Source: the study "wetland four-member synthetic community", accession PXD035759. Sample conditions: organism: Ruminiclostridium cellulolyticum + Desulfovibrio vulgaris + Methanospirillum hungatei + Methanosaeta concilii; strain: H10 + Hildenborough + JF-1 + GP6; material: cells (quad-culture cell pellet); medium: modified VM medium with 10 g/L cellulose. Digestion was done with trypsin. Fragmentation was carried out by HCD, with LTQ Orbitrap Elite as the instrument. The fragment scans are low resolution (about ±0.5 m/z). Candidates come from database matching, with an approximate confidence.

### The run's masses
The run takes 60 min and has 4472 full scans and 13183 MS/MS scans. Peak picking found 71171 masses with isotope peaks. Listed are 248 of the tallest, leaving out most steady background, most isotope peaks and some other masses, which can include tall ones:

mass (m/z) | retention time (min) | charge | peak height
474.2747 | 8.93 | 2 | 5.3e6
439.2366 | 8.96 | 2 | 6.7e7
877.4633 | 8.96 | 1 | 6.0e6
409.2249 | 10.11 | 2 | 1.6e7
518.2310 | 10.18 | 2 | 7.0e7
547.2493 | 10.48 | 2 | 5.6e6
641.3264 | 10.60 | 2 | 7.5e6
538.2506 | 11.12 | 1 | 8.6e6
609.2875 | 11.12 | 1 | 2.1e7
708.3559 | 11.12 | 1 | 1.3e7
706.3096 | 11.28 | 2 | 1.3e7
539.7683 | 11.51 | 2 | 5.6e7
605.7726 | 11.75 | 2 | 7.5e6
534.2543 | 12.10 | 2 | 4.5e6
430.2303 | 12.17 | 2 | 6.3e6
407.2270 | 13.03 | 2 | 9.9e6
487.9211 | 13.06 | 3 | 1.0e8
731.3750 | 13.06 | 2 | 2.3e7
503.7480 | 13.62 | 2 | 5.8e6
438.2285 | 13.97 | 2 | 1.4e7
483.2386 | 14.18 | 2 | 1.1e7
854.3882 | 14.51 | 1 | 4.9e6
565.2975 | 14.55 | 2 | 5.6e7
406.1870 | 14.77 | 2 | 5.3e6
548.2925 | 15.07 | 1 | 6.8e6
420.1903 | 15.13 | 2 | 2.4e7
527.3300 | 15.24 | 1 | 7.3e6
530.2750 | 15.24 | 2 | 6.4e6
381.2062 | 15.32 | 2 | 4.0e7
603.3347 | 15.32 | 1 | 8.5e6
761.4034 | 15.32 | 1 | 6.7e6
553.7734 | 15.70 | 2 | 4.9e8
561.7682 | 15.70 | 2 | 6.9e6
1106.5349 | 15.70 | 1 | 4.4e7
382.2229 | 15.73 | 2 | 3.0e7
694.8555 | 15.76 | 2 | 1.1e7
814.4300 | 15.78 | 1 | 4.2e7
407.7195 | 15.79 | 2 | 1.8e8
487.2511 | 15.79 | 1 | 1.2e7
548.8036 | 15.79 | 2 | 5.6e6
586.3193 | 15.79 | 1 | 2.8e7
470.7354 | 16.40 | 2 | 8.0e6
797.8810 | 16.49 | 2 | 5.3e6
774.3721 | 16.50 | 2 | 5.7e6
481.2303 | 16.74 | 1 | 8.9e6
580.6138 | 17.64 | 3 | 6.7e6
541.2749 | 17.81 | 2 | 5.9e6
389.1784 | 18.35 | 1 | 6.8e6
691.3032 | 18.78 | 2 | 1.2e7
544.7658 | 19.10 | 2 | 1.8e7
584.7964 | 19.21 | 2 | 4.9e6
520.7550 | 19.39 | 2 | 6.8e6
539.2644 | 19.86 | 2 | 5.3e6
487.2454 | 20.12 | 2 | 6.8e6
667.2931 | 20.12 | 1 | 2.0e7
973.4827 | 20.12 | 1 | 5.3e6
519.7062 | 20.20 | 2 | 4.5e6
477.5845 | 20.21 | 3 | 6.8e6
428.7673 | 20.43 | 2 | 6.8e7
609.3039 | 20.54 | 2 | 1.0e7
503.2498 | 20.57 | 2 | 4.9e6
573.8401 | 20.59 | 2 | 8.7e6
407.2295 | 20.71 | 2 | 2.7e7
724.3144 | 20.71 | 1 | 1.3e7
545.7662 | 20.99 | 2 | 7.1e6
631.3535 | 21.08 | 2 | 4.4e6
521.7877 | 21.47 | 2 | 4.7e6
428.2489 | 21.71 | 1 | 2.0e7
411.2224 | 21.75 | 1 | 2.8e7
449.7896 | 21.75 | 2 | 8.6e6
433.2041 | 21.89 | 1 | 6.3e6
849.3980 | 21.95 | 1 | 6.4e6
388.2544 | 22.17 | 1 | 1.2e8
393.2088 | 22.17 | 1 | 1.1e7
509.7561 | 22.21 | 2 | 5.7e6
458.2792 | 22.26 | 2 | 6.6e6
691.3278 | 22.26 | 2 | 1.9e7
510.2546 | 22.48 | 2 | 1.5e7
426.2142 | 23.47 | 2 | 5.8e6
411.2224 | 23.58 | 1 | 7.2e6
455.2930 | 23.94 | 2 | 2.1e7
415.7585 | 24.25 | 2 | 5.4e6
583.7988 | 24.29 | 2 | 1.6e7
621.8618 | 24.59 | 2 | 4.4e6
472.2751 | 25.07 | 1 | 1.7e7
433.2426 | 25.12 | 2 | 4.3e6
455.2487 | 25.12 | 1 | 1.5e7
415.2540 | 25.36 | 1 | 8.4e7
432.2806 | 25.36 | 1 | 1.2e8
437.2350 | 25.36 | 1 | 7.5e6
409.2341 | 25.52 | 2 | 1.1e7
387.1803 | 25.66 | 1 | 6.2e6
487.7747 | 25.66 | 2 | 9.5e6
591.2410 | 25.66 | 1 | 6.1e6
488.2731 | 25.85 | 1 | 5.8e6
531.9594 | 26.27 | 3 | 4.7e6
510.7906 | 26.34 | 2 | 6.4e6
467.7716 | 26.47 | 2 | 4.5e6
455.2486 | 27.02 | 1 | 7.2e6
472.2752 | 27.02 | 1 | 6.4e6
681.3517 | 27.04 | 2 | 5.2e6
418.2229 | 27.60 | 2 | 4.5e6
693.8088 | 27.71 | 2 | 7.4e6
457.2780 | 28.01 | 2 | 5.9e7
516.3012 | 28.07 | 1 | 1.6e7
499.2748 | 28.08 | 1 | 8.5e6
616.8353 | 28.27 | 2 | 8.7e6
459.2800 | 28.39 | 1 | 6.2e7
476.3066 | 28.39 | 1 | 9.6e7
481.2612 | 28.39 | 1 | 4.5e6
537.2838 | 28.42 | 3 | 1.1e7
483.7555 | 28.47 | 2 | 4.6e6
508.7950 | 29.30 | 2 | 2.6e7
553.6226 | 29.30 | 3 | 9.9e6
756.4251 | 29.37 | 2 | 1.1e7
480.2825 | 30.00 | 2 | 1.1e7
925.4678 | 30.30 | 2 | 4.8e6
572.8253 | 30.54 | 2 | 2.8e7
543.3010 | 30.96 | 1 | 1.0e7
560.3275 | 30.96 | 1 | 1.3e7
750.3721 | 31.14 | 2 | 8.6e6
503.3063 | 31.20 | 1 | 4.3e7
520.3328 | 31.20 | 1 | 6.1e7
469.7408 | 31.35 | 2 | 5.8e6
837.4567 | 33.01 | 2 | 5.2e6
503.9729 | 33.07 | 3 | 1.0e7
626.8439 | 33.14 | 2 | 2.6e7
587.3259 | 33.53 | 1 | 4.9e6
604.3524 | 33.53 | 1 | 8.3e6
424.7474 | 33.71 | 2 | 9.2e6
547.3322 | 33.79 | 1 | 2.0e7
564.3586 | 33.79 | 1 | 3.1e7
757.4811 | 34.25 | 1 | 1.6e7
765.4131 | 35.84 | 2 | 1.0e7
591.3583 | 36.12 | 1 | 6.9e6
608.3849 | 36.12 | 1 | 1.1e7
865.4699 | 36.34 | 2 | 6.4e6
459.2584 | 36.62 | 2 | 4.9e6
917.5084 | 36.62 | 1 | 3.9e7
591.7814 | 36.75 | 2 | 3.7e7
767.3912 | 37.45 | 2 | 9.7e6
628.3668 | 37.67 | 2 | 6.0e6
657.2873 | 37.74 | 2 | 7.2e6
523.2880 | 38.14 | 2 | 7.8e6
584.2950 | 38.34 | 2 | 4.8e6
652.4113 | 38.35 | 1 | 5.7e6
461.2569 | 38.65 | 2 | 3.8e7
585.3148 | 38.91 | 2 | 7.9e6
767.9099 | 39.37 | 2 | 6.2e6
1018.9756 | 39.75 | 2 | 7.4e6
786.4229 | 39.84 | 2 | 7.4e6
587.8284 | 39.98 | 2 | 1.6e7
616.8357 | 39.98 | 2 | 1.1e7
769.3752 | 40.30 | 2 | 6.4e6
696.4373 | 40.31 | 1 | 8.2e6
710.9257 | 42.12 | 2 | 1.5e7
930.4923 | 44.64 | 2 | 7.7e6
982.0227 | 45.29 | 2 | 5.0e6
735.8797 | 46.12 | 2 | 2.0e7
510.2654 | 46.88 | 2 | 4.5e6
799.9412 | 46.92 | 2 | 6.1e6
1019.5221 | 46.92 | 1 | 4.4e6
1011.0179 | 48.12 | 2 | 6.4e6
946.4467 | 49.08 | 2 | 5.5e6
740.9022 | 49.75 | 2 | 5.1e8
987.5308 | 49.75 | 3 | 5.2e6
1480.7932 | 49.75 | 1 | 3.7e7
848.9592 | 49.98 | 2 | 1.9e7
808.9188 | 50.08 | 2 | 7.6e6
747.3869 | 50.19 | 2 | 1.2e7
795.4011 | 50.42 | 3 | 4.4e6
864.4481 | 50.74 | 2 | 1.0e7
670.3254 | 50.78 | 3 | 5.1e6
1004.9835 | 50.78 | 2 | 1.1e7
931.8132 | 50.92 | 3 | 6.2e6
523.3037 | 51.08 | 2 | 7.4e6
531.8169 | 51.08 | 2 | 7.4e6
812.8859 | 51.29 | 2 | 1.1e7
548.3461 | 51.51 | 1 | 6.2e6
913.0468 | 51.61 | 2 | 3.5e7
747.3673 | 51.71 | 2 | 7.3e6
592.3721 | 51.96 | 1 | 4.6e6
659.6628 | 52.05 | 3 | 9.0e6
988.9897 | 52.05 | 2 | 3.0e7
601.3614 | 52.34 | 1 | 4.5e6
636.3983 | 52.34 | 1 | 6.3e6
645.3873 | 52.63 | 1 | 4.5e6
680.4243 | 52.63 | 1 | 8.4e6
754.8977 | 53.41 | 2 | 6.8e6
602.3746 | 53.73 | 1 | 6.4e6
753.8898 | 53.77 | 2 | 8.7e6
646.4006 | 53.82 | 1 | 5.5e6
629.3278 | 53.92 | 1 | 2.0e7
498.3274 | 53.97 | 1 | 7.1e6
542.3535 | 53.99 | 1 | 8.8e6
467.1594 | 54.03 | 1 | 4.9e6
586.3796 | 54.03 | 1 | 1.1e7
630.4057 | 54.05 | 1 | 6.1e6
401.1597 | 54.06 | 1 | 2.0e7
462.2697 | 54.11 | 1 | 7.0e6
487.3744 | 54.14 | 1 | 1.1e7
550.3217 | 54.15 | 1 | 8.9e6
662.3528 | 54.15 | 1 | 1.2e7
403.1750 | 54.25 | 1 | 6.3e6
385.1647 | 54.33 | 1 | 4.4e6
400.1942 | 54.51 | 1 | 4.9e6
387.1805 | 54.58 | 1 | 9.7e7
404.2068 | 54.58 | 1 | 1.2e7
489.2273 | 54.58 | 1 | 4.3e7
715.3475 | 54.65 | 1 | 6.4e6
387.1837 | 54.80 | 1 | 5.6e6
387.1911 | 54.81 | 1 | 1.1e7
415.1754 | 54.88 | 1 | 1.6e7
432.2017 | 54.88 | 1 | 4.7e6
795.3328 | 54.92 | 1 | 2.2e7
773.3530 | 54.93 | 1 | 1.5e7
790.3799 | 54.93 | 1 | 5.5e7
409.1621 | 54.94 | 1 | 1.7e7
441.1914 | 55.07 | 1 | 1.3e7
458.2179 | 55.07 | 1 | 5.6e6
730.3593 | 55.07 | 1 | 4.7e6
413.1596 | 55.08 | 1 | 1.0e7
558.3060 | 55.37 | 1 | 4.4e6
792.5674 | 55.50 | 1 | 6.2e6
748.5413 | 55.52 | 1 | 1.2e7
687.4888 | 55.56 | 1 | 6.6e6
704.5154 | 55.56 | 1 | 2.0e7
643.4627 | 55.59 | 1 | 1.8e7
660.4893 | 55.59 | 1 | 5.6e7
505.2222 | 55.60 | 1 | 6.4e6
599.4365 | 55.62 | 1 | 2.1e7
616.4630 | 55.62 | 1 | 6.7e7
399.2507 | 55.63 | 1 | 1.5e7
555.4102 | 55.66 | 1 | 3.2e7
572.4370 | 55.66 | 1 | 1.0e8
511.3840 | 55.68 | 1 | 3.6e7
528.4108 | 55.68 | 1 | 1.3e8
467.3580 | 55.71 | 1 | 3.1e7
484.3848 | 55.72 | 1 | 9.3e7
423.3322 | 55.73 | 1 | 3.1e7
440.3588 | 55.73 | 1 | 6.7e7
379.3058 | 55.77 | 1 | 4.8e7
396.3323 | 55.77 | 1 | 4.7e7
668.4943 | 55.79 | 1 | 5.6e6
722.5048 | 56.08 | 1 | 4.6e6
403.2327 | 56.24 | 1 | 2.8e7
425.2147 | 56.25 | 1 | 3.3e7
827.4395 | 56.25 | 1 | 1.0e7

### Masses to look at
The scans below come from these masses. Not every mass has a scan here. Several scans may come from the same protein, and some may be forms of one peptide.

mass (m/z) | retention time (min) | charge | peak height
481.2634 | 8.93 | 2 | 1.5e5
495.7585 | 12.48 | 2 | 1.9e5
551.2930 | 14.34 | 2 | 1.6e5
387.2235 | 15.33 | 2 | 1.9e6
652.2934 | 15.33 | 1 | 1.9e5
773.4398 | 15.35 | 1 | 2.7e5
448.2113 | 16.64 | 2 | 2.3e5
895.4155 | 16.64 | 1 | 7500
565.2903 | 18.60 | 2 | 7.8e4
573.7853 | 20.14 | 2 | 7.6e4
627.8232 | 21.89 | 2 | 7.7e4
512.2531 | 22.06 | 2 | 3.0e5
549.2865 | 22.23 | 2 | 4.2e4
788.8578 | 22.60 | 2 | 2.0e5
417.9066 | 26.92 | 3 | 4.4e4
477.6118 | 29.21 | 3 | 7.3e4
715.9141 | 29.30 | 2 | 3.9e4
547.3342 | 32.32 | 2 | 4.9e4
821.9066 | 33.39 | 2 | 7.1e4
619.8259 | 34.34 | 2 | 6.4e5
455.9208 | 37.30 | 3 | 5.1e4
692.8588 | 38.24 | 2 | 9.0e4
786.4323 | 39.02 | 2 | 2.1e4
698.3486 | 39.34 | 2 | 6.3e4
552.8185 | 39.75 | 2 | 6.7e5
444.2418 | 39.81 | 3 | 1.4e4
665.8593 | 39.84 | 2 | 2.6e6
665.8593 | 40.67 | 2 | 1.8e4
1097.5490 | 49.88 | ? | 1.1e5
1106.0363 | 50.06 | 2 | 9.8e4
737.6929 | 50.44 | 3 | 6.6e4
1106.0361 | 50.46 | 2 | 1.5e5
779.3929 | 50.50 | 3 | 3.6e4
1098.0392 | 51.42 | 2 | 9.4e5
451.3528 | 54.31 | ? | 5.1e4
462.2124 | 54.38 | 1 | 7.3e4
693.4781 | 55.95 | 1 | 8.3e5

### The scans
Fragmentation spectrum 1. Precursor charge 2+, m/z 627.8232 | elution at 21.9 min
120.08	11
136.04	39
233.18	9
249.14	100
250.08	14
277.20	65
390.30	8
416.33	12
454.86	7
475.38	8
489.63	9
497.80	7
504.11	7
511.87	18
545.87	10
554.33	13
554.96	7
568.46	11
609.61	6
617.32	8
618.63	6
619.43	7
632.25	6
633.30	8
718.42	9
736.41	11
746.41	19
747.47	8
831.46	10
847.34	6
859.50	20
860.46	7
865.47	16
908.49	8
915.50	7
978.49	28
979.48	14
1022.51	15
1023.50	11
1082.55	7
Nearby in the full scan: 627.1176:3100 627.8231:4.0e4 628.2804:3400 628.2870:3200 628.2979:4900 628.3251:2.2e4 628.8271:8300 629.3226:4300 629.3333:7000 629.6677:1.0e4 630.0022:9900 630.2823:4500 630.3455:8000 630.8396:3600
ID: YIIENM(+15.99)KNIT
Match confidence: 99%
Other contenders: -
From: Thioredoxin reductase (Ccel_1779, B8I2Y7)
What each peak is:
120.08	y1
233.18	y2
249.14	a2
277.20	b2
390.30	b3
454.86	b7(2+)
475.38	y4
511.87	b8(2+)
568.46	b9(2+)
633.30	b5
718.42	y6-H2O
736.41	y6
847.34	y7-H2O
865.47	y7
908.49	b7
978.49	y8
979.48	y8 isotope
1022.51	b8
1023.50	b8 isotope

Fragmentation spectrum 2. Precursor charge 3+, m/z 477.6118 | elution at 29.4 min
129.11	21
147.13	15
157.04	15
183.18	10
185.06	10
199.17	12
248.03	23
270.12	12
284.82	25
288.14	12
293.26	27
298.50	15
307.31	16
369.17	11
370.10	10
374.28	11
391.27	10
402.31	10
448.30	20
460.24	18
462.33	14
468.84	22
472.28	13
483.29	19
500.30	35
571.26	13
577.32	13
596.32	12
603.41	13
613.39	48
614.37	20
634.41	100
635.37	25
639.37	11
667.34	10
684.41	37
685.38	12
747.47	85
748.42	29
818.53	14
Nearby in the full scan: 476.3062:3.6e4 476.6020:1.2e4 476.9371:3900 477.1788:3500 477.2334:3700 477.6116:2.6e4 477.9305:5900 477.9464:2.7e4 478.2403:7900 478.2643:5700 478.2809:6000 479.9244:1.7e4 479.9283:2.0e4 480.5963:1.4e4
ID: SKGINLALGETVTK
Match confidence: 99%
Other contenders: -
From: FAD-dependent pyridine nucleotide-disulphide oxidoreductase (Ccel_2483, B8I646)
What each peak is:
129.11	y1-H2O
147.13	y1
199.17	b2-NH3
307.31	b6(2+)
374.28	y7(2+)
448.30	y4
483.29	b5-NH3 or b10-H2O(2+)
500.30	b5
577.32	y5
596.32	b6-NH3
613.39	b6
614.37	b6 isotope
634.41	y6
635.37	y6 isotope
684.41	b7
685.38	b7 isotope
747.47	y7
748.42	y7 isotope
818.53	y8

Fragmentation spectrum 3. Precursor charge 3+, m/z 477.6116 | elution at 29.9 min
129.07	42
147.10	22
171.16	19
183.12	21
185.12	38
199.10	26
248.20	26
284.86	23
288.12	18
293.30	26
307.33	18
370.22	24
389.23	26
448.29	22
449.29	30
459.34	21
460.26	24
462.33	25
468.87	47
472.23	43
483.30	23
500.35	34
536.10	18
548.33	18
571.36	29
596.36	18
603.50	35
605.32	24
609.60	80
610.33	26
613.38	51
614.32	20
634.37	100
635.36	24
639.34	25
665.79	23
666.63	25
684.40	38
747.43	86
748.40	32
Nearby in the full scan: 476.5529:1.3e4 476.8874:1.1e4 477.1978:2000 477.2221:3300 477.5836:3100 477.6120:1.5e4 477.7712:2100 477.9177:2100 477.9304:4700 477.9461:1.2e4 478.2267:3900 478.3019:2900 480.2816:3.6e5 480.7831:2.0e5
Same precursor as scan 2 and at about the same time. Recurring here: scan 2's b5, b6, b6(2+), b7, y1, y4, y6 and y7.
ID: SKGINLALGETVTK
Match confidence: 99%
Other contenders: -
From: FAD-dependent pyridine nucleotide-disulphide oxidoreductase (Ccel_2483, B8I646)
What each peak is:
129.07	y1-H2O
147.10	y1
199.10	b2-NH3
248.20	y2
307.33	b6(2+)
448.29	y4
483.30	b5-NH3 or b10-H2O(2+)
500.35	b5
596.36	b6-NH3
613.38	b6
614.32	b6 isotope
634.37	y6
635.36	y6 isotope
684.40	b7
747.43	y7
748.40	y7 isotope

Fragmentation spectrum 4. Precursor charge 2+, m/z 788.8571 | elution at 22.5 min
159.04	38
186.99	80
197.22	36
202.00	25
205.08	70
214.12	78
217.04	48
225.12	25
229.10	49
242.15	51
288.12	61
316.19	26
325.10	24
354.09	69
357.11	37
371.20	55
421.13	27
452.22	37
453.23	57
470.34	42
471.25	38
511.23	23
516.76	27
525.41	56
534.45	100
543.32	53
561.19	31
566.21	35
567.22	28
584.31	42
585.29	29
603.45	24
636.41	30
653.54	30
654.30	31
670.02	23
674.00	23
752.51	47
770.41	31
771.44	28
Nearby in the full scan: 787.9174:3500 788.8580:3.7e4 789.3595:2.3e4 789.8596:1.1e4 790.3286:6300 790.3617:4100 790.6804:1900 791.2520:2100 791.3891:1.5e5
ID: QIEVNSVNNSATDAD
Match confidence: 99%
Other contenders: -
From: Copper amine oxidase-like N-terminal domain-containing protein (Ccel_3032, B8I8Z2)
What each peak is:
205.08	y2
214.12	a2
225.12	b2-NH3
242.15	b2
371.20	b3
421.13	y4
452.22	b4-H2O
453.23	b4-NH3
470.34	b4
584.31	b5
654.30	b6-NH3
770.41	b7

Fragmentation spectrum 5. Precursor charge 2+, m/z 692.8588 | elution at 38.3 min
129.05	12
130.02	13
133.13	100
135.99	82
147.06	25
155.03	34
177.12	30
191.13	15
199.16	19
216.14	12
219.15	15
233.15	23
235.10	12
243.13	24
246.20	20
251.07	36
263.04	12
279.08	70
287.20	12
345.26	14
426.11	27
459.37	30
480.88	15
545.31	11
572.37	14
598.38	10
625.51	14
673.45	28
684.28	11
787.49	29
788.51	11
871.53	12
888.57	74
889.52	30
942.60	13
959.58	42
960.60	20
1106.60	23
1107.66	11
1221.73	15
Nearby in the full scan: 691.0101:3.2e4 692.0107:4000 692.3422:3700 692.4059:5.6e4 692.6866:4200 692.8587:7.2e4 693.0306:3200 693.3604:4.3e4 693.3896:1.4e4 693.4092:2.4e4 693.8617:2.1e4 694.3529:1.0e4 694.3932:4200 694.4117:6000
ID: YDFATNTLNVVK
Match confidence: 99%
Other contenders: -
From: GGGtGRT protein (Ccel_0323, B8I5P3)
What each peak is:
129.05	y1-H2O
130.02	y1-NH3
147.06	y1
246.20	y2
251.07	a2
279.08	b2
345.26	y3
426.11	b3
459.37	y4
572.37	y5
598.38	b5
673.45	y6
787.49	y7
788.51	y7 isotope
871.53	y8-NH3
888.57	y8
889.52	y8 isotope
942.60	y9-NH3
959.58	y9
960.60	y9 isotope
1106.60	y10
1107.66	y10 isotope
1221.73	y11

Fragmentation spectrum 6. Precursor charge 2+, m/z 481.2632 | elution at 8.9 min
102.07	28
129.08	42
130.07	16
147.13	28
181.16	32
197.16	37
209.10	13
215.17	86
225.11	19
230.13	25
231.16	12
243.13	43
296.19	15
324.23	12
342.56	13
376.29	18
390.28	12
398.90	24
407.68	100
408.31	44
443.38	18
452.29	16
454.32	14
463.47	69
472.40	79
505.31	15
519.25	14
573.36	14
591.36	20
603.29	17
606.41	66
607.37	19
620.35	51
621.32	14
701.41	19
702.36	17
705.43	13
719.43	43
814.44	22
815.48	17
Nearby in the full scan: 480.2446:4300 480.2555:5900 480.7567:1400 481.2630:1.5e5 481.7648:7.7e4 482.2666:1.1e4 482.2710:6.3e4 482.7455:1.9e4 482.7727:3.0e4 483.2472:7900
ID: EIISEDKK
Match confidence: 80%
Other contenders: none of these - 20%
From: AAA domain-containing protein (Ccel_0113, B8I4E7), if the peptide is right
What each peak is:
102.07	a1
129.08	y1-H2O
147.13	y1
215.17	a2
225.11	b2-H2O
243.13	b2
390.28	y3
443.38	b4
472.40	precursor-H2O(2+)
519.25	y4
606.41	y5
607.37	y5 isotope
701.41	y6-H2O
719.43	y6

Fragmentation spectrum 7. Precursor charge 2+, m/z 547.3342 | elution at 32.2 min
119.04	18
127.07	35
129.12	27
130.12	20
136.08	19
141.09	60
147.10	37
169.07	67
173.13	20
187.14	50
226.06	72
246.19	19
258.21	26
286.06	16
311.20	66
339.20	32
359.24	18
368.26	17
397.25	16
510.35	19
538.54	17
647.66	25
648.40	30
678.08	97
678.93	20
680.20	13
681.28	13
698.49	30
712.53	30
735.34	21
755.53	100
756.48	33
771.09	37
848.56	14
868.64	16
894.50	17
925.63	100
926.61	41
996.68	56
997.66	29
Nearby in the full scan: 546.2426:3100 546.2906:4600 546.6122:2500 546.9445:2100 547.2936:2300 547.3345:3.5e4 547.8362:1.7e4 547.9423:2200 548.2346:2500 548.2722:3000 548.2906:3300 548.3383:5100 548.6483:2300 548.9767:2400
ID: PAGIGPEIIVK
Match confidence: 99%
Other contenders: -
From: 4-hydroxythreonine-4-phosphate dehydrogenase (Ccel_2603, B8I6T9)
What each peak is:
129.12	y1-H2O
141.09	a2
147.10	y1
169.07	b2
226.06	b3
246.19	y2
311.20	a4
339.20	b4
359.24	y3
368.26	a5
538.54	precursor-H2O(2+)
698.49	y6
735.34	b8
755.53	y7
756.48	y7 isotope
848.56	b9
868.64	y8
925.63	y9
926.61	y9 isotope
996.68	y10
997.66	y10 isotope

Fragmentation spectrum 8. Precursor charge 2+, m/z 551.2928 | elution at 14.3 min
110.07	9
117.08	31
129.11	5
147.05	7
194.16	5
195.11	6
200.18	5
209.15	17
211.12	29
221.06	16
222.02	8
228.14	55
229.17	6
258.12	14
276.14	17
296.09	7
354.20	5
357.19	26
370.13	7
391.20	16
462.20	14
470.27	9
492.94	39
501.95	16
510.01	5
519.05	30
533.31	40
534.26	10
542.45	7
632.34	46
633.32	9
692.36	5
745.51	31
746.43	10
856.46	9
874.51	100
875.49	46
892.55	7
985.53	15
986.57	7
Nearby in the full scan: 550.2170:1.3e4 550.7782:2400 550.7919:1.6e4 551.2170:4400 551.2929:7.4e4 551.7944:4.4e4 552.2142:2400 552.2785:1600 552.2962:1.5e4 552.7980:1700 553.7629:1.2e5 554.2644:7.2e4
ID: VQEIVAADEK
Match confidence: 99%
Other contenders: -
From: Uncharacterized protein (Ccel_2264, B8I4U9)
What each peak is:
129.11	y1-H2O
147.05	y1
200.18	a2
211.12	b2-NH3
228.14	b2
258.12	y2-H2O or y5-H2O(2+)
276.14	y2
357.19	b3
391.20	y3
462.20	y4
470.27	b4
492.94	y9-H2O(2+)
501.95	y9(2+)
533.31	y5
534.26	y5 isotope
542.45	precursor-H2O(2+)
632.34	y6
633.32	y6 isotope
745.51	y7
746.43	y7 isotope
856.46	y8-H2O
874.51	y8
875.49	y8 isotope
985.53	y9-NH3
986.57	y9-NH3 isotope

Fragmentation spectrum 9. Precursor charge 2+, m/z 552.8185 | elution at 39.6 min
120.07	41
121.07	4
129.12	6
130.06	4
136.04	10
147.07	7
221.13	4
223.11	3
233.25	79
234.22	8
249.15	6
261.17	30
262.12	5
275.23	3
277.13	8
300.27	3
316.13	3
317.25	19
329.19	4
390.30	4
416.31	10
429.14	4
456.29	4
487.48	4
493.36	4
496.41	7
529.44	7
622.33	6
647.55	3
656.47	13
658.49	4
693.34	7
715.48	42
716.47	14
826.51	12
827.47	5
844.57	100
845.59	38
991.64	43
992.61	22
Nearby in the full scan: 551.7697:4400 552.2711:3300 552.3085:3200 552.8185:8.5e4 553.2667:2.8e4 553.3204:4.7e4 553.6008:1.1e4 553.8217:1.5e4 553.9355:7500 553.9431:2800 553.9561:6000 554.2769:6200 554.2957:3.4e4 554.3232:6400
ID: IFEGELVGLK
Match confidence: 99%
Other contenders: -
From: Ribosome maturation factor RimP (rimP, B8I6E3)
What each peak is:
120.07	F immonium
129.12	y1-H2O
147.07	y1
233.25	a2
261.17	b2
300.27	y3-NH3
317.25	y3
390.30	b3
416.31	y4
429.14	b4-H2O
496.41	y9(2+)
529.44	y5
658.49	y6
715.48	y7
716.47	y7 isotope
826.51	y8-H2O
844.57	y8
845.59	y8 isotope
991.64	y9
992.61	y9 isotope

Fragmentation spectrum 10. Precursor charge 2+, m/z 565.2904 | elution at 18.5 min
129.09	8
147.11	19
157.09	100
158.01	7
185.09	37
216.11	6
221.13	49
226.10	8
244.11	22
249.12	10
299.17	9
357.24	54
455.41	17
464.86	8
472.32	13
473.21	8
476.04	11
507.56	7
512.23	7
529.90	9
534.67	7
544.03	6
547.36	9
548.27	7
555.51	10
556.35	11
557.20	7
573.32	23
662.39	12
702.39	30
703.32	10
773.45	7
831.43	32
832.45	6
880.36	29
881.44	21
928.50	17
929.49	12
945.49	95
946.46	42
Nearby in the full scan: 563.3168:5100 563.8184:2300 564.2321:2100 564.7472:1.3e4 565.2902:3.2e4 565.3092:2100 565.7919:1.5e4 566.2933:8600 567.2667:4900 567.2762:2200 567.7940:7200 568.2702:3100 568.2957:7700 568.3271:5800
ID: ALNEETDPIK
Match confidence: 99%
Other contenders: -
From: Uncharacterized protein (Ccel_2405, B8I5J9)
What each peak is:
129.09	y1-H2O
147.11	y1
157.09	a2
185.09	b2
299.17	b3
357.24	y3
472.32	y4
529.90	y9(2+)
556.35	precursor-H2O(2+)
573.32	y5
702.39	y6
703.32	y6 isotope
773.45	b7
831.43	y7
832.45	y7 isotope
928.50	y8-NH3
929.49	y8-NH3 isotope
945.49	y8
946.46	y8 isotope

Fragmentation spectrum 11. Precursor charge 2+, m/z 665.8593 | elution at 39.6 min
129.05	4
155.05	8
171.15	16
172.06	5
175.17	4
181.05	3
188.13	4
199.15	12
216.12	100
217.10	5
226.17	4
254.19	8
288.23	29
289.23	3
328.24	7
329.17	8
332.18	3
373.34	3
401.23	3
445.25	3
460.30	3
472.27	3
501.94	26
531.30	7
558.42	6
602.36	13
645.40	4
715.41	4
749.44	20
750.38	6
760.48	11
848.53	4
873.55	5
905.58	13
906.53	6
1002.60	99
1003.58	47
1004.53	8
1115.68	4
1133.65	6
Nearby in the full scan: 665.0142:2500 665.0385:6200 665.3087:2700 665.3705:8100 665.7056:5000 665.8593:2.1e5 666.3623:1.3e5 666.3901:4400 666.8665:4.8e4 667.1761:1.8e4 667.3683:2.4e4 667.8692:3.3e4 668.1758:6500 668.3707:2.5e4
ID: TNIPGVFAAGDLR
Match confidence: 99%
Other contenders: -
From: Thioredoxin reductase (Ccel_1779, B8I2Y7)
What each peak is:
175.17	y1
188.13	a2
199.15	b2-NH3
216.12	b2
288.23	y2
329.17	b3
460.30	y4
501.94	y10(2+)
531.30	y5
558.42	y11(2+)
602.36	y6
749.44	y7
750.38	y7 isotope
848.53	y8
905.58	y9
906.53	y9 isotope
1002.60	y10
1003.58	y10 isotope
1115.68	y11

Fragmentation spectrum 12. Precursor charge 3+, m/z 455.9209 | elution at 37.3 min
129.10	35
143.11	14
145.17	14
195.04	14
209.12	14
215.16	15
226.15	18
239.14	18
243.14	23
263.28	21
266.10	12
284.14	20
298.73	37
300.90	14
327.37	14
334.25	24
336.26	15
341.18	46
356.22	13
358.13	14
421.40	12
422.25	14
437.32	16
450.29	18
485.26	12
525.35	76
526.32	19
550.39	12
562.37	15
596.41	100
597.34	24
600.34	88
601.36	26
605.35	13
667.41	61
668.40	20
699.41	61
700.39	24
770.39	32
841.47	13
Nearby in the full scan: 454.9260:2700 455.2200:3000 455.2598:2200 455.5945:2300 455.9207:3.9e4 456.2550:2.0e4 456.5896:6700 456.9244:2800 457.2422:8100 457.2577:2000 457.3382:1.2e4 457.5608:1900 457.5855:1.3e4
ID: NKLEDVAAALGHK
Match confidence: 99%
Other contenders: -
From: DUF2089 domain-containing protein (Ccel_0253, B8I560)
What each peak is:
129.10	y1-H2O
215.16	a2
226.15	b2-NH3
243.14	b2
263.28	y5(2+)
284.14	y2
298.73	y6(2+)
300.90	b5(2+)
334.25	y7(2+)
341.18	y3
356.22	b3
421.40	b8(2+)
437.32	y4-NH3
485.26	b4
525.35	y5
526.32	y5 isotope
562.37	y11(2+)
596.41	y6
597.34	y6 isotope
600.34	b5
601.36	b5 isotope
667.41	y7
668.40	y7 isotope
699.41	b6
700.39	b6 isotope
770.39	b7
841.47	b8

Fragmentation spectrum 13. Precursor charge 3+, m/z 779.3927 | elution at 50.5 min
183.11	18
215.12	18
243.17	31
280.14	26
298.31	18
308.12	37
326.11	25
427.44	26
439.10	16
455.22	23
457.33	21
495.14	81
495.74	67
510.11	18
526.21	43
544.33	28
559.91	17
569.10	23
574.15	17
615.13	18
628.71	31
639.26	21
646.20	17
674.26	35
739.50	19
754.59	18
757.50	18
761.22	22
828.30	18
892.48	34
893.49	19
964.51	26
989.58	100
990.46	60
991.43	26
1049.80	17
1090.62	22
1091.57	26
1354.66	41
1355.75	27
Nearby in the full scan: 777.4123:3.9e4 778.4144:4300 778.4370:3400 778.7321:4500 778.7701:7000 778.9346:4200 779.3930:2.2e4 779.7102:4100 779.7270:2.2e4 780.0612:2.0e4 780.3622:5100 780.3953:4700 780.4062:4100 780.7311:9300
ID: none found

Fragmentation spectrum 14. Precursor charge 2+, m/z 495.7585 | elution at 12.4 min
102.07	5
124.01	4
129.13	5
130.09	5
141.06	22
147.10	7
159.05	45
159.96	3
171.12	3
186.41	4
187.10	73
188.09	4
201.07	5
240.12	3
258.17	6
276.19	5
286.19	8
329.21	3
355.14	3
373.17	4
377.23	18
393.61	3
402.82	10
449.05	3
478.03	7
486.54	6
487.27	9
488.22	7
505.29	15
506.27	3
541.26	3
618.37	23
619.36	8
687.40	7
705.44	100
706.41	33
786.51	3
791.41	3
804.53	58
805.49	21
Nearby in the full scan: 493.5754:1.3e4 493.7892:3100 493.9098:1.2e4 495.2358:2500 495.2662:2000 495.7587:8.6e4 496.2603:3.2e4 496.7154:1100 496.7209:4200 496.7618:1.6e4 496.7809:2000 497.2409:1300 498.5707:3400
ID: GEVSLQTEK
Match confidence: 99%
Other contenders: -
From: DUF4825 domain-containing protein (Ccel_0433, B8I5Z9)
What each peak is:
129.13	y1-H2O
130.09	y1-NH3
147.10	y1
159.05	a2
187.10	b2
276.19	y2
286.19	b3
355.14	b4-H2O
373.17	b4
377.23	y3
402.82	y7(2+)
505.29	y4
506.27	y4 isotope
618.37	y5
619.36	y5 isotope
705.44	y6
706.41	y6 isotope
786.51	y7-H2O
804.53	y7
805.49	y7 isotope

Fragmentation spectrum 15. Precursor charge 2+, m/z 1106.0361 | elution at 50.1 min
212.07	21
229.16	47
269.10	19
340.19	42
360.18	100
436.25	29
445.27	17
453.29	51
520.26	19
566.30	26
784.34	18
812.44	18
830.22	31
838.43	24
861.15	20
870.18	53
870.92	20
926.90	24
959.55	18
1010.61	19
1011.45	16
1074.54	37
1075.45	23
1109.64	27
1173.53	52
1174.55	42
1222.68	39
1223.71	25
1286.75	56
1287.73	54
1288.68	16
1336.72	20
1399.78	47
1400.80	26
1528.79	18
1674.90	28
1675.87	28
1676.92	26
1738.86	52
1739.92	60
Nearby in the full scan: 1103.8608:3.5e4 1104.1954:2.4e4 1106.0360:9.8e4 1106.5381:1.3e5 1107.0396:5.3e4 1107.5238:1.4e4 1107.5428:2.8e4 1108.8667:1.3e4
ID: LDMLPNGAIIVDEYM(+15.99)QTSGK
Match confidence: 99%
Other contenders: -
From: FAD-dependent pyridine nucleotide-disulphide oxidoreductase (Ccel_2483, B8I646)
What each peak is:
229.16	b2
360.18	b3
445.27	a4
520.26	y5
784.34	a8
812.44	b8
830.22	y7
861.15	y16-H2O(2+)
870.18	y16(2+)
926.90	y17(2+)
959.55	y8
1010.61	a10
1074.54	y9
1075.45	y9 isotope
1109.64	a11
1173.53	y10
1174.55	y10 isotope
1286.75	y11
1287.73	y11 isotope
1399.78	y12
1400.80	y12 isotope
1674.90	b15-NH3
1675.87	b15-NH3 isotope
1738.86	y16
1739.92	y16 isotope

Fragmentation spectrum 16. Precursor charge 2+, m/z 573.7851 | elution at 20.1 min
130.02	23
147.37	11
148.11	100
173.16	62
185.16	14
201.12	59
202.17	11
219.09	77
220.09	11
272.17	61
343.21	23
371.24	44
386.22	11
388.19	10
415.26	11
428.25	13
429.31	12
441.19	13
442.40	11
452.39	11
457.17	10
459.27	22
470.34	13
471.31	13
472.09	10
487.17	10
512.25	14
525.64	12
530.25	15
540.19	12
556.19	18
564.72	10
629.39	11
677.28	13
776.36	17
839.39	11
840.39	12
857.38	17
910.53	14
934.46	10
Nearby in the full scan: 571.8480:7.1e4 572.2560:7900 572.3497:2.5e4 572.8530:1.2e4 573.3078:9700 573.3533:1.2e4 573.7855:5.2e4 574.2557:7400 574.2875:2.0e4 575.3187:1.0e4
ID: TVAVVGGGDTAAE
Match confidence: 99%
Other contenders: -
From: Thioredoxin reductase (Ccel_1779, B8I2Y7)
What each peak is:
130.02	y1-H2O
148.11	y1
173.16	a2
201.12	b2
219.09	y2
272.17	b3
343.21	a4
371.24	b4
452.39	b5-H2O
470.34	b5
564.72	precursor-H2O(2+)
677.28	y8
776.36	y9
839.39	b10-H2O
857.38	b10 or y10-H2O
910.53	b11-H2O

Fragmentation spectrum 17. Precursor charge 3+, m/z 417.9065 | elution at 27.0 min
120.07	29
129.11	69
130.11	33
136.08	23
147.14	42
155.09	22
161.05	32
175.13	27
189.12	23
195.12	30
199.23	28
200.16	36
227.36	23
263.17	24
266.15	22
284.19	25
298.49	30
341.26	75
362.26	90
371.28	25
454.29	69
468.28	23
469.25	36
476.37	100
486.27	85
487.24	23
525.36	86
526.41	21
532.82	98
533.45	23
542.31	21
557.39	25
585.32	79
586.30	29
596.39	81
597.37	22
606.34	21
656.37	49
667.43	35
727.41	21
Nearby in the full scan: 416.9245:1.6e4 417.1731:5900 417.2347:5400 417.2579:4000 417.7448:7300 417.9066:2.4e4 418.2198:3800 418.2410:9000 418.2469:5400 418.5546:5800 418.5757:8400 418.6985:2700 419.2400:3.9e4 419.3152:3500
Against scan 12, this peptide measures about 114.04 Da lighter. Shared peaks include that scan's y2, y3, y5, y5(2+), y6 and y7. Shifted by that mass: that scan's b4 to 371.28 (b3 here), b5 to 486.27 (b4 here), b6 to 585.32 (b5 here), b7 to 656.37 (b6 here), b8 to 727.41 (b7 here).
ID: KLEDVAAALGHK
Match confidence: 99%
Other contenders: -
From: DUF2089 domain-containing protein (Ccel_0253, B8I560)
What each peak is:
129.11	y1-H2O
147.14	y1
263.17	y5(2+)
266.15	y2-H2O
284.19	y2
341.26	y3
371.28	b3
454.29	y4
468.28	b4-H2O
469.25	b4-NH3
486.27	b4
487.24	b4 isotope
525.36	y5
526.41	y5 isotope
557.39	a5
585.32	b5
586.30	b5 isotope
596.39	y6
597.37	y6 isotope
656.37	b6
667.43	y7
727.41	b7

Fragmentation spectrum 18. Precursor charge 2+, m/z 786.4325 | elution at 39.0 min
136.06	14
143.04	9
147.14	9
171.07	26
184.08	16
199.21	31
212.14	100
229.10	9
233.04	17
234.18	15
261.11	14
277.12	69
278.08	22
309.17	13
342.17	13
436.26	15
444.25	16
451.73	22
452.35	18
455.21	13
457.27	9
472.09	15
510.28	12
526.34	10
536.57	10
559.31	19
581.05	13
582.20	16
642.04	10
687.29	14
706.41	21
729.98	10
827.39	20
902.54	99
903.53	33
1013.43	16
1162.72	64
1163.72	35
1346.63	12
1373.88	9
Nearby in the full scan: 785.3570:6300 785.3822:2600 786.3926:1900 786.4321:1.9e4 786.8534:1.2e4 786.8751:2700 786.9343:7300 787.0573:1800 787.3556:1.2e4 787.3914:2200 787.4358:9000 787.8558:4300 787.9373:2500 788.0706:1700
ID: VVPNPYPVFINNAK
Match confidence: 90%
Other contenders: -
From: Copper amine oxidase-like N-terminal domain-containing protein (Ccel_3032, B8I8Z2)
What each peak is:
136.06	Y immonium
147.14	y1
171.07	a2
199.21	b2
451.73	y8(2+)
559.31	y5
687.29	y12(2+)
706.41	y6
902.54	y8
903.53	y8 isotope
1013.43	b9
1162.72	y10
1163.72	y10 isotope
1373.88	y12

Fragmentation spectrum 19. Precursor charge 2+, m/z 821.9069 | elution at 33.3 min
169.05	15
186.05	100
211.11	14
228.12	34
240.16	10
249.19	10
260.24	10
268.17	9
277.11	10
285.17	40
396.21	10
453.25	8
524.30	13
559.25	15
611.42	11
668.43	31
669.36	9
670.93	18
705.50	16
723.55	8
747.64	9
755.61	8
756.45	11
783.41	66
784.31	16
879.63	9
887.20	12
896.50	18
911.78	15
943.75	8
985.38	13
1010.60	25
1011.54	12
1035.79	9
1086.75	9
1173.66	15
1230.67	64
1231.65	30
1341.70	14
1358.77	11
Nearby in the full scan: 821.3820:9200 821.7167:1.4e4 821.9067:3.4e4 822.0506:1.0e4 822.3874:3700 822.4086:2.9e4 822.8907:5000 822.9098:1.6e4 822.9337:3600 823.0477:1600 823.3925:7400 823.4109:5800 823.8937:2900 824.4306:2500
ID: ANVQGYNIN(+0.98)GSTYLK
Match confidence: 95%
Other contenders: -
From: Copper amine oxidase-like N-terminal domain-containing protein (Ccel_3032, B8I8Z2)
What each peak is:
169.05	b2-NH3
186.05	b2
260.24	y2
268.17	b3-NH3
285.17	b3
396.21	b4-NH3
453.25	b5-NH3
524.30	y4
611.42	y5
668.43	y6
669.36	y6 isotope
670.93	y12-H2O(2+)
783.41	y7
784.31	y7 isotope
896.50	y8
1010.60	y9
1011.54	y9 isotope
1173.66	y10
1230.67	y11
1231.65	y11 isotope
1341.70	y12-NH3
1358.77	y12

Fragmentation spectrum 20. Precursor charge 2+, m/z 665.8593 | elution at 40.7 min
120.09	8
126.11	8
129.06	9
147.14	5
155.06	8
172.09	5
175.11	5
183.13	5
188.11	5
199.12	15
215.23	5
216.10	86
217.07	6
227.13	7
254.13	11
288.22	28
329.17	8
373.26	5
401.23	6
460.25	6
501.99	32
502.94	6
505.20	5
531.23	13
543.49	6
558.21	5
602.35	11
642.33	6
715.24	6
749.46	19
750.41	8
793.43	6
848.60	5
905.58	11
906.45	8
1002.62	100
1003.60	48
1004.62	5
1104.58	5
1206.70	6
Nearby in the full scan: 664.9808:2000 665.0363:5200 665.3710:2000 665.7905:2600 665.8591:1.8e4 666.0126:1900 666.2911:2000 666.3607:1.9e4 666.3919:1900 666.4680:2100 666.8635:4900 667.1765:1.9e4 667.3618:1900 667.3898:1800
Same precursor as scan 11. Shared peaks include that scan's y4, y5, y6, y7, y8, y9, y10 and y10(2+).
ID: TNIPGVFAAGDLR
Match confidence: 99%
Other contenders: -
From: Thioredoxin reductase (Ccel_1779, B8I2Y7)
What each peak is:
120.09	F immonium
175.11	y1
188.11	a2
199.12	b2-NH3
216.10	b2
288.22	y2
329.17	b3
460.25	y4
501.99	y10(2+)
531.23	y5
602.35	y6
749.46	y7
750.41	y7 isotope
848.60	y8
905.58	y9
906.45	y9 isotope
1002.62	y10
1003.60	y10 isotope

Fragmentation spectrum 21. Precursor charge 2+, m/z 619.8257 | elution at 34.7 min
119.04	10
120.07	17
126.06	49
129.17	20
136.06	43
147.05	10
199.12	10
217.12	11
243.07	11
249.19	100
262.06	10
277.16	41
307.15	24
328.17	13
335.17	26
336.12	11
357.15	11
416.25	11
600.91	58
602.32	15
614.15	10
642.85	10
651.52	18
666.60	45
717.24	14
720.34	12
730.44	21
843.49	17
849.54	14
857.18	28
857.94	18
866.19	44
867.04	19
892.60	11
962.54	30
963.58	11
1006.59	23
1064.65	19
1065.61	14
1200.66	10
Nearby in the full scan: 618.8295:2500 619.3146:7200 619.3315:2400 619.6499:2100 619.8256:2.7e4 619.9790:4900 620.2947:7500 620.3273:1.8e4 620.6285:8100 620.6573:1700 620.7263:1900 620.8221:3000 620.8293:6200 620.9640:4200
Compared with scan 1, this peptide measures about 16.00 Da lighter. The peaks in common include scan 1's b2 and y1. Moved by the same mass: scan 1's b7 to 892.60, b8 to 1006.59, y6 to 720.34, y7 to 849.54, y8 to 962.54.
ID: YIIENMKNIT
Match confidence: 99%
Other contenders: -
From: Thioredoxin reductase (Ccel_1779, B8I2Y7)
What each peak is:
120.07	y1
249.19	a2
277.16	b2
416.25	y7-H2O(2+)
720.34	y6
849.54	y7
892.60	b7
962.54	y8
963.58	y8 isotope
1006.59	b8

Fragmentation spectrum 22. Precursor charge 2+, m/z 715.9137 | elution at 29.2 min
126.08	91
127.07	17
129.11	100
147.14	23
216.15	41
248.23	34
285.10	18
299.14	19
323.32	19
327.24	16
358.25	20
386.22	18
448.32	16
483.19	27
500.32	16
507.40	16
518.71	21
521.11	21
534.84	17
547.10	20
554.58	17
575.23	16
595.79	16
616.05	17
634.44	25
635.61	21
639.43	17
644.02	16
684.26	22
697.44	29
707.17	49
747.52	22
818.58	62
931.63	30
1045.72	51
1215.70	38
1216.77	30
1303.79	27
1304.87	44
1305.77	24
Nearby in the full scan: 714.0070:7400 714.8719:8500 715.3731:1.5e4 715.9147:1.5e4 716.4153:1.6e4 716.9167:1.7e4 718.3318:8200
Same neutral mass as scan 3, at another charge. Shared peaks include scan 3's b5, y1, y2, y4, y6 and y7.
ID: SKGINLALGETVTK
Match confidence: 99%
Other contenders: -
From: FAD-dependent pyridine nucleotide-disulphide oxidoreductase (Ccel_2483, B8I646)
What each peak is:
129.11	y1-H2O
147.14	y1
216.15	b2
248.23	y2
358.25	a4
386.22	b4
448.32	y4
500.32	b5
634.44	y6
707.17	precursor-H2O(2+)
747.52	y7
818.58	y8
931.63	y9
1045.72	y10
1215.70	y12
1216.77	y12 isotope

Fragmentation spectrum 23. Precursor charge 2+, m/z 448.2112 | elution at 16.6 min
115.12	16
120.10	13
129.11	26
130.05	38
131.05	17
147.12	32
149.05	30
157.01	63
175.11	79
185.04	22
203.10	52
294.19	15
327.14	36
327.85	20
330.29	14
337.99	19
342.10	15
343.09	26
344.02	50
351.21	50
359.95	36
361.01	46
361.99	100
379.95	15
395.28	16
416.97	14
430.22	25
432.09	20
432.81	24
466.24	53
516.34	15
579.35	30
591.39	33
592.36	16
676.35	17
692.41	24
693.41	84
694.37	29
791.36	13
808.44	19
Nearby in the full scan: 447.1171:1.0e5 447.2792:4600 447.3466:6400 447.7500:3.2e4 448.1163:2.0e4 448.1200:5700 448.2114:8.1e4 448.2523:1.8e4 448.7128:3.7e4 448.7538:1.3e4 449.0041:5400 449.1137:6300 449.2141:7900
ID: SDNIDGFK
Match confidence: 99%
Other contenders: -
From: Copper amine oxidase-like N-terminal domain-containing protein (Ccel_3032, B8I8Z2)
What each peak is:
120.10	F immonium
129.11	y1-H2O
147.12	y1
175.11	a2
185.04	b2-H2O
203.10	b2
294.19	y2
351.21	y3
430.22	b4
466.24	y4
579.35	y5
676.35	y6-NH3
693.41	y6
694.37	y6 isotope
791.36	y7-NH3
808.44	y7

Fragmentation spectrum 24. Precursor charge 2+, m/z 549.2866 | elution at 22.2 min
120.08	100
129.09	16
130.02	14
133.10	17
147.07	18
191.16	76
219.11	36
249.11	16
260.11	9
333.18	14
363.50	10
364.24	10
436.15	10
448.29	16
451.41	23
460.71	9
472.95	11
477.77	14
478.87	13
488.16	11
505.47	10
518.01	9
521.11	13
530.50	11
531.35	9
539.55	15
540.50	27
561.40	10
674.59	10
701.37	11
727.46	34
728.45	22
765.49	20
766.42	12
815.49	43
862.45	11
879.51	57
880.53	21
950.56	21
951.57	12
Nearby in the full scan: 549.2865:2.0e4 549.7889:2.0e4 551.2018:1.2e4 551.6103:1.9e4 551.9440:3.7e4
ID: FANGM(+15.99)LSTLK
Match confidence: 99%
Other contenders: -
From: Acetyl-CoA decarbonylase/synthase complex subunit epsilon (cdhB, F4C0K7, Methanothrix soehngenii)
What each peak is:
129.09	y1-H2O
147.07	y1
191.16	a2
219.11	b2
260.11	y2
333.18	b3
448.29	y4
540.50	precursor-H2O(2+)
561.40	y5
765.49	y7
766.42	y7 isotope
862.45	y8-NH3
879.51	y8
880.53	y8 isotope
950.56	y9

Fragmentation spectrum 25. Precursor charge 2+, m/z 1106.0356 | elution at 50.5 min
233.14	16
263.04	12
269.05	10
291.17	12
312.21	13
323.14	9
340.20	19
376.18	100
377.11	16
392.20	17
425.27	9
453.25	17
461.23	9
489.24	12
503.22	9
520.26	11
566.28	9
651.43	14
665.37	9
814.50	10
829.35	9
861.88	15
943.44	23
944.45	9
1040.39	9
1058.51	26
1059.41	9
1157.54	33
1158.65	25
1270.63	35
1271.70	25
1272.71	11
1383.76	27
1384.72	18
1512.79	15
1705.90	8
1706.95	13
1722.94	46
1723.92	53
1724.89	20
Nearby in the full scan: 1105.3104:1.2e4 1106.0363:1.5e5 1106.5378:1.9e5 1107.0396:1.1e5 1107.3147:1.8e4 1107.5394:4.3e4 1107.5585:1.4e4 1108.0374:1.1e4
ID: LDM(+15.99)LPNGAIIVDEYMQTSGK
Match confidence: 99%
Other contenders: -
From: FAD-dependent pyridine nucleotide-disulphide oxidoreductase (Ccel_2483, B8I646)
What each peak is:
291.17	y3
376.18	b3
377.11	b3 isotope
392.20	y4
461.23	a4
489.24	b4
503.22	y5-NH3
520.26	y5
651.43	y6
814.50	y7
861.88	y16(2+)
943.44	y8
944.45	y8 isotope
1040.39	y9-H2O or y19-H2O(2+)
1058.51	y9
1059.41	y9 isotope
1157.54	y10
1158.65	y10 isotope
1270.63	y11
1271.70	y11 isotope
1383.76	y12
1384.72	y12 isotope
1705.90	y16-NH3
1722.94	y16
1723.92	y16 isotope

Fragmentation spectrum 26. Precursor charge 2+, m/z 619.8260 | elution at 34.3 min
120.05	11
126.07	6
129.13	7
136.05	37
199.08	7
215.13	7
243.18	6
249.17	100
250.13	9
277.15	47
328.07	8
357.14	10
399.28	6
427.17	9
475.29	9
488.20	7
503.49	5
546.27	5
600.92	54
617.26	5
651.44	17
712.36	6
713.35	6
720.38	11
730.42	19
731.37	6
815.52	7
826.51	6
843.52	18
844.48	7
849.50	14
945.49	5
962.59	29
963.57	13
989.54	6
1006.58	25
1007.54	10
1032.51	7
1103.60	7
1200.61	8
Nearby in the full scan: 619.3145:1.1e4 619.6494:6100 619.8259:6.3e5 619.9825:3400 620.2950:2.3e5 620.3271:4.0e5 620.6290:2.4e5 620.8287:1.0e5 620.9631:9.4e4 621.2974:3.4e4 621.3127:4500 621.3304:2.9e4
The same precursor as scan 21 and at about the same time. The peaks in common include scan 21's b2, b8, y1, y6, y7 and y8.
ID: YIIENMKNIT
Match confidence: 99%
Other contenders: -
From: Thioredoxin reductase (Ccel_1779, B8I2Y7)
What each peak is:
120.05	y1
215.13	y2-H2O
249.17	a2
277.15	b2
475.29	y4
720.38	y6
849.50	y7
945.49	y8-NH3
962.59	y8
963.57	y8 isotope
989.54	b8-NH3
1006.58	b8
1007.54	b8 isotope

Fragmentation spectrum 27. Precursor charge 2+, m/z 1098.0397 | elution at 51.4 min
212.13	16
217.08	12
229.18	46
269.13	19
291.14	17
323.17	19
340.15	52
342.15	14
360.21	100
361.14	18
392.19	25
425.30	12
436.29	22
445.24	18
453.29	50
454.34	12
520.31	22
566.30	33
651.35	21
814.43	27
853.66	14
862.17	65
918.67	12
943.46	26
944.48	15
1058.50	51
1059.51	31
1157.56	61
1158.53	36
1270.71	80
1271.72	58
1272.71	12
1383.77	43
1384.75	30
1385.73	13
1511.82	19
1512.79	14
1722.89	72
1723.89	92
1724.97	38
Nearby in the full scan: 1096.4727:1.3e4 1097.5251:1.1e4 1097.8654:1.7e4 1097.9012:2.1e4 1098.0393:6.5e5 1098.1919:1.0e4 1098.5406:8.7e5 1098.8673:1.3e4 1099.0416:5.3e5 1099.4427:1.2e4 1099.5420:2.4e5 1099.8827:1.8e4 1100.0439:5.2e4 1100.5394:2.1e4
Against scan 25, the neutral mass is about 15.99 Da lighter. Recurring here: scan 25's y7, y8, y9, y10, y11, y12, y16 and y16(2+). Shifted by that mass: that scan's b3 to 360.21.
ID: LDMLPNGAIIVDEYMQTSGK
Match confidence: 99%
Other contenders: -
From: FAD-dependent pyridine nucleotide-disulphide oxidoreductase (Ccel_2483, B8I646)
What each peak is:
212.13	b2-NH3
229.18	b2
291.14	y3
342.15	b3-H2O
360.21	b3
361.14	b3 isotope
392.19	y4
445.24	a4
520.31	y5
651.35	y6
814.43	y7
862.17	y16(2+)
918.67	y17(2+)
943.46	y8
944.48	y8 isotope
1058.50	y9
1059.51	y9 isotope
1157.56	y10
1158.53	y10 isotope
1270.71	y11
1271.72	y11 isotope
1383.77	y12
1384.75	y12 isotope
1511.82	y14
1512.79	y14 isotope
1722.89	y16
1723.89	y16 isotope

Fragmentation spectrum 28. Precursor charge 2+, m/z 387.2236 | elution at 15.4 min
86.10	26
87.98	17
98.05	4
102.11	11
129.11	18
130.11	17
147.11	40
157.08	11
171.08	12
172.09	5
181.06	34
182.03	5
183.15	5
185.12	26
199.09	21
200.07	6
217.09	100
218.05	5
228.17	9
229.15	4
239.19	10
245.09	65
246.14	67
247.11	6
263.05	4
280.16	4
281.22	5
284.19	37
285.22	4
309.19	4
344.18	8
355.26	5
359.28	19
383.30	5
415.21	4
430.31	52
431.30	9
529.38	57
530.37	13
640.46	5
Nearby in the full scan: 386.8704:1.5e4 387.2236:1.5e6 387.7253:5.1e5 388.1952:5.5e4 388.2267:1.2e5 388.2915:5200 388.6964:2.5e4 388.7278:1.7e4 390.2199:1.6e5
ID: DEVAIVK
Match confidence: 99%
Other contenders: -
From: Ribosome maturation factor RimP (rimP, B8I6E3)
What each peak is:
86.10	L/I immonium
87.98	a1
129.11	y1-H2O
147.11	y1
217.09	a2
228.17	y2-H2O
245.09	b2
246.14	y2
344.18	b3
359.28	y3
415.21	b4
430.31	y4
431.30	y4 isotope
529.38	y5
530.37	y5 isotope
640.46	y6-H2O

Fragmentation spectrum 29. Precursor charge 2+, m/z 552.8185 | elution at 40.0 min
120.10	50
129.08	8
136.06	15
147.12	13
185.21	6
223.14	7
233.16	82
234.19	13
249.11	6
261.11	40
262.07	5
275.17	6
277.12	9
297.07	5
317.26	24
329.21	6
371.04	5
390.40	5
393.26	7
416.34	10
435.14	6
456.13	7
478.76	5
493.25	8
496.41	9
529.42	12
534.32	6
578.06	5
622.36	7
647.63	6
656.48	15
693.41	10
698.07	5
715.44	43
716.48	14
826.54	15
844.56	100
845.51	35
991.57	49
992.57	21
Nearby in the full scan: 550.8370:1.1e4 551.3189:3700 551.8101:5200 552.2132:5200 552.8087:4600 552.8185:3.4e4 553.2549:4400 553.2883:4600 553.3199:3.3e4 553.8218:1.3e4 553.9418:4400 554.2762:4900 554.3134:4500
Same precursor as scan 9 and at about the same time. Shared peaks include scan 9's y1, y3, y4, y5, y7, y8, y9 and y9(2+).
ID: IFEGELVGLK
Match confidence: 99%
Other contenders: -
From: Ribosome maturation factor RimP (rimP, B8I6E3)
What each peak is:
120.10	F immonium
129.08	y1-H2O
147.12	y1
233.16	a2
261.11	b2
317.26	y3
390.40	b3
416.34	y4
496.41	y9(2+)
529.42	y5
715.44	y7
716.48	y7 isotope
826.54	y8-H2O
844.56	y8
991.57	y9
992.57	y9 isotope

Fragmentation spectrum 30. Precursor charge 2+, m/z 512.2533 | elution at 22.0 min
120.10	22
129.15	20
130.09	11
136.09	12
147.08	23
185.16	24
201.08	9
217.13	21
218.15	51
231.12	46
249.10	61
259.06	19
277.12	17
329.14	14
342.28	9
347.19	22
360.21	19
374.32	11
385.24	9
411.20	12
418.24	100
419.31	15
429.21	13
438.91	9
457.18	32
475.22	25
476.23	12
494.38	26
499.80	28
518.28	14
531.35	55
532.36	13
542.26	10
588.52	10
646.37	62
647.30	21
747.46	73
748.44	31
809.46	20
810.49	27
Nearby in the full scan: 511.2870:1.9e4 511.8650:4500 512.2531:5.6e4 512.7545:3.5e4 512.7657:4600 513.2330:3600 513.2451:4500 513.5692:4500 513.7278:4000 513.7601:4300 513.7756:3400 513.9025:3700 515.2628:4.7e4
ID: EFTDIAEAK
Match confidence: 99%
Other contenders: -
From: FAD-dependent pyridine nucleotide-disulphide oxidoreductase (Ccel_2483, B8I646)
What each peak is:
120.10	F immonium
129.15	y1-H2O
147.08	y1
201.08	y2-NH3
218.15	y2
249.10	a2
259.06	b2-H2O
277.12	b2
329.14	y3-H2O
347.19	y3
360.21	b3-H2O
374.32	y7(2+)
418.24	y4
419.31	y4 isotope
475.22	b4-H2O
531.35	y5
532.36	y5 isotope
646.37	y6
647.30	y6 isotope
747.46	y7
748.44	y7 isotope

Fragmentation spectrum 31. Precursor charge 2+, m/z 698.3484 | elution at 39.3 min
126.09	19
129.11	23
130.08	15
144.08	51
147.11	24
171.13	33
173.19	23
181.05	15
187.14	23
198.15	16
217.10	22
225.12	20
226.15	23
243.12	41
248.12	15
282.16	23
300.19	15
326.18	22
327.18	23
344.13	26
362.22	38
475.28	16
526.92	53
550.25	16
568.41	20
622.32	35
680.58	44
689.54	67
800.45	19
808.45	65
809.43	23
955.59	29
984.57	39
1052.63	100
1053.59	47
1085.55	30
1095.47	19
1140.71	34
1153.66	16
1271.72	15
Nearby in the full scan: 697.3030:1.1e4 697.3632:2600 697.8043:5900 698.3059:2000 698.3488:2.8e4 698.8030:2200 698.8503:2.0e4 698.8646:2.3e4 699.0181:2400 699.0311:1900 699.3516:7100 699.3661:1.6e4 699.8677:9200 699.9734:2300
ID: QNTPFGQ(+0.98)FINTK
Match confidence: 98%
Other contenders: -
From: Chaperone protein DnaJ (dnaJ, B8I304)
What each peak is:
129.11	y1-H2O
147.11	y1
225.12	b2-H2O
226.15	b2-NH3
243.12	b2
248.12	y2
326.18	b3-H2O
327.18	b3-NH3
344.13	b3
362.22	y3
475.28	y4
526.92	y9(2+)
568.41	y10-H2O(2+)
622.32	y5
689.54	precursor-H2O(2+)
808.45	y7
809.43	y7 isotope
955.59	y8
1052.63	y9
1053.59	y9 isotope
1153.66	y10

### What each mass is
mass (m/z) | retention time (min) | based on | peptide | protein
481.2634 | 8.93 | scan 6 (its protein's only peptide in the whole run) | EIISEDKK (uncertain) | AAA domain-containing protein (B8I4E7), if the peptide is right (rests on one peptide)
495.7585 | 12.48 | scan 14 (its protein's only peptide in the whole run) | GEVSLQTEK | DUF4825 domain-containing protein (B8I5Z9) (rests on one peptide)
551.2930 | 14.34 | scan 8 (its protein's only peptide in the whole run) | VQEIVAADEK | Uncharacterized protein (B8I4U9) (rests on one peptide)
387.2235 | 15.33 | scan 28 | DEVAIVK | rimP
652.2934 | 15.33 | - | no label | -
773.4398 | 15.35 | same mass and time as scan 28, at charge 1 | DEVAIVK | rimP
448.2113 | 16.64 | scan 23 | SDNIDGFK | Copper amine oxidase-like N-terminal domain-containing protein (B8I8Z2)
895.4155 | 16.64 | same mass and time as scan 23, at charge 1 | SDNIDGFK | Copper amine oxidase-like N-terminal domain-containing protein (B8I8Z2)
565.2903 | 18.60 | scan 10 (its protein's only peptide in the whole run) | ALNEETDPIK | Uncharacterized protein (B8I5J9) (rests on one peptide)
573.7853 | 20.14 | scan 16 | TVAVVGGGDTAAE | Thioredoxin reductase (B8I2Y7)
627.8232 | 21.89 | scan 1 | YIIENM(+15.99)KNIT | Thioredoxin reductase (B8I2Y7)
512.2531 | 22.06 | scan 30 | EFTDIAEAK | FAD-dependent pyridine nucleotide-disulphide oxidoreductase (B8I646)
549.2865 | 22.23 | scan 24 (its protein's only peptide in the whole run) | FANGM(+15.99)LSTLK | cdhB (rests on one peptide)
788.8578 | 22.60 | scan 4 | QIEVNSVNNSATDAD | Copper amine oxidase-like N-terminal domain-containing protein (B8I8Z2)
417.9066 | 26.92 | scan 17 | KLEDVAAALGHK | DUF2089 domain-containing protein (B8I560)
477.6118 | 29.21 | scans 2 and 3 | SKGINLALGETVTK | FAD-dependent pyridine nucleotide-disulphide oxidoreductase (B8I646)
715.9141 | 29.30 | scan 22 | SKGINLALGETVTK | FAD-dependent pyridine nucleotide-disulphide oxidoreductase (B8I646)
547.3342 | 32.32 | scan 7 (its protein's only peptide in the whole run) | PAGIGPEIIVK | 4-hydroxythreonine-4-phosphate dehydrogenase (B8I6T9) (rests on one peptide)
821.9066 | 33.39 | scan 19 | ANVQGYNIN(+0.98)GSTYLK | Copper amine oxidase-like N-terminal domain-containing protein (B8I8Z2)
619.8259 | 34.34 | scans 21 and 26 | YIIENMKNIT | Thioredoxin reductase (B8I2Y7)
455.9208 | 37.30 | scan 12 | NKLEDVAAALGHK | DUF2089 domain-containing protein (B8I560)
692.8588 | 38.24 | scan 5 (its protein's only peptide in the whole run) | YDFATNTLNVVK | GGGtGRT protein (B8I5P3) (rests on one peptide)
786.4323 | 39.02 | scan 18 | VVPNPYPVFINNAK | Copper amine oxidase-like N-terminal domain-containing protein (B8I8Z2)
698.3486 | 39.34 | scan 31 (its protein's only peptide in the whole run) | QNTPFGQ(+0.98)FINTK | dnaJ (rests on one peptide)
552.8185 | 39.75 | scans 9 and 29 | IFEGELVGLK | rimP
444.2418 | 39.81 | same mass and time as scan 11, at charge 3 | TNIPGVFAAGDLR | Thioredoxin reductase (B8I2Y7)
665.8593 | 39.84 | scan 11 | TNIPGVFAAGDLR | Thioredoxin reductase (B8I2Y7)
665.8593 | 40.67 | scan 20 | TNIPGVFAAGDLR | Thioredoxin reductase (B8I2Y7)
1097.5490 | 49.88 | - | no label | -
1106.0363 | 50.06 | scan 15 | LDMLPNGAIIVDEYM(+15.99)QTSGK | FAD-dependent pyridine nucleotide-disulphide oxidoreductase (B8I646)
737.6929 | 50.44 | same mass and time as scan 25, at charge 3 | LDM(+15.99)LPNGAIIVDEYMQTSGK | FAD-dependent pyridine nucleotide-disulphide oxidoreductase (B8I646)
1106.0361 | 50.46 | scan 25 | LDM(+15.99)LPNGAIIVDEYMQTSGK | FAD-dependent pyridine nucleotide-disulphide oxidoreductase (B8I646)
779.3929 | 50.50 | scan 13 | no label | -
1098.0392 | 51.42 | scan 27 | LDMLPNGAIIVDEYMQTSGK | FAD-dependent pyridine nucleotide-disulphide oxidoreductase (B8I646)
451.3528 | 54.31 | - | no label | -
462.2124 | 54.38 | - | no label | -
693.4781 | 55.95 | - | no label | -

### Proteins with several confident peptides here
- Scans 1, 11, 16, 20, 21 and 26: 3 peptides of Thioredoxin reductase (Ccel_1779, B8I2Y7). These scans cover residues 143-155, 263-275 and 299-308 of its 308 residues.
- Scans 2, 3, 15, 22, 25, 27 and 30: 3 peptides of FAD-dependent pyridine nucleotide-disulphide oxidoreductase (Ccel_2483, B8I646). These scans cover residues 190-198, 201-214 and 254-273 of its 444 residues.
- Scans 4, 18, 19 and 23: 4 peptides of Copper amine oxidase-like N-terminal domain-containing protein (Ccel_3032, B8I8Z2). These scans cover residues 28-56, 75-89 and 97-104 of its 220 residues.
- Scans 9, 28 and 29: 2 peptides of Ribosome maturation factor RimP (rimP, B8I6E3). These scans cover residues 114-123 and 141-147 of its 152 residues.
- Scans 12 and 17: 2 peptides of DUF2089 domain-containing protein (Ccel_0253, B8I560). These scans cover residues 76-88 of its 122 residues.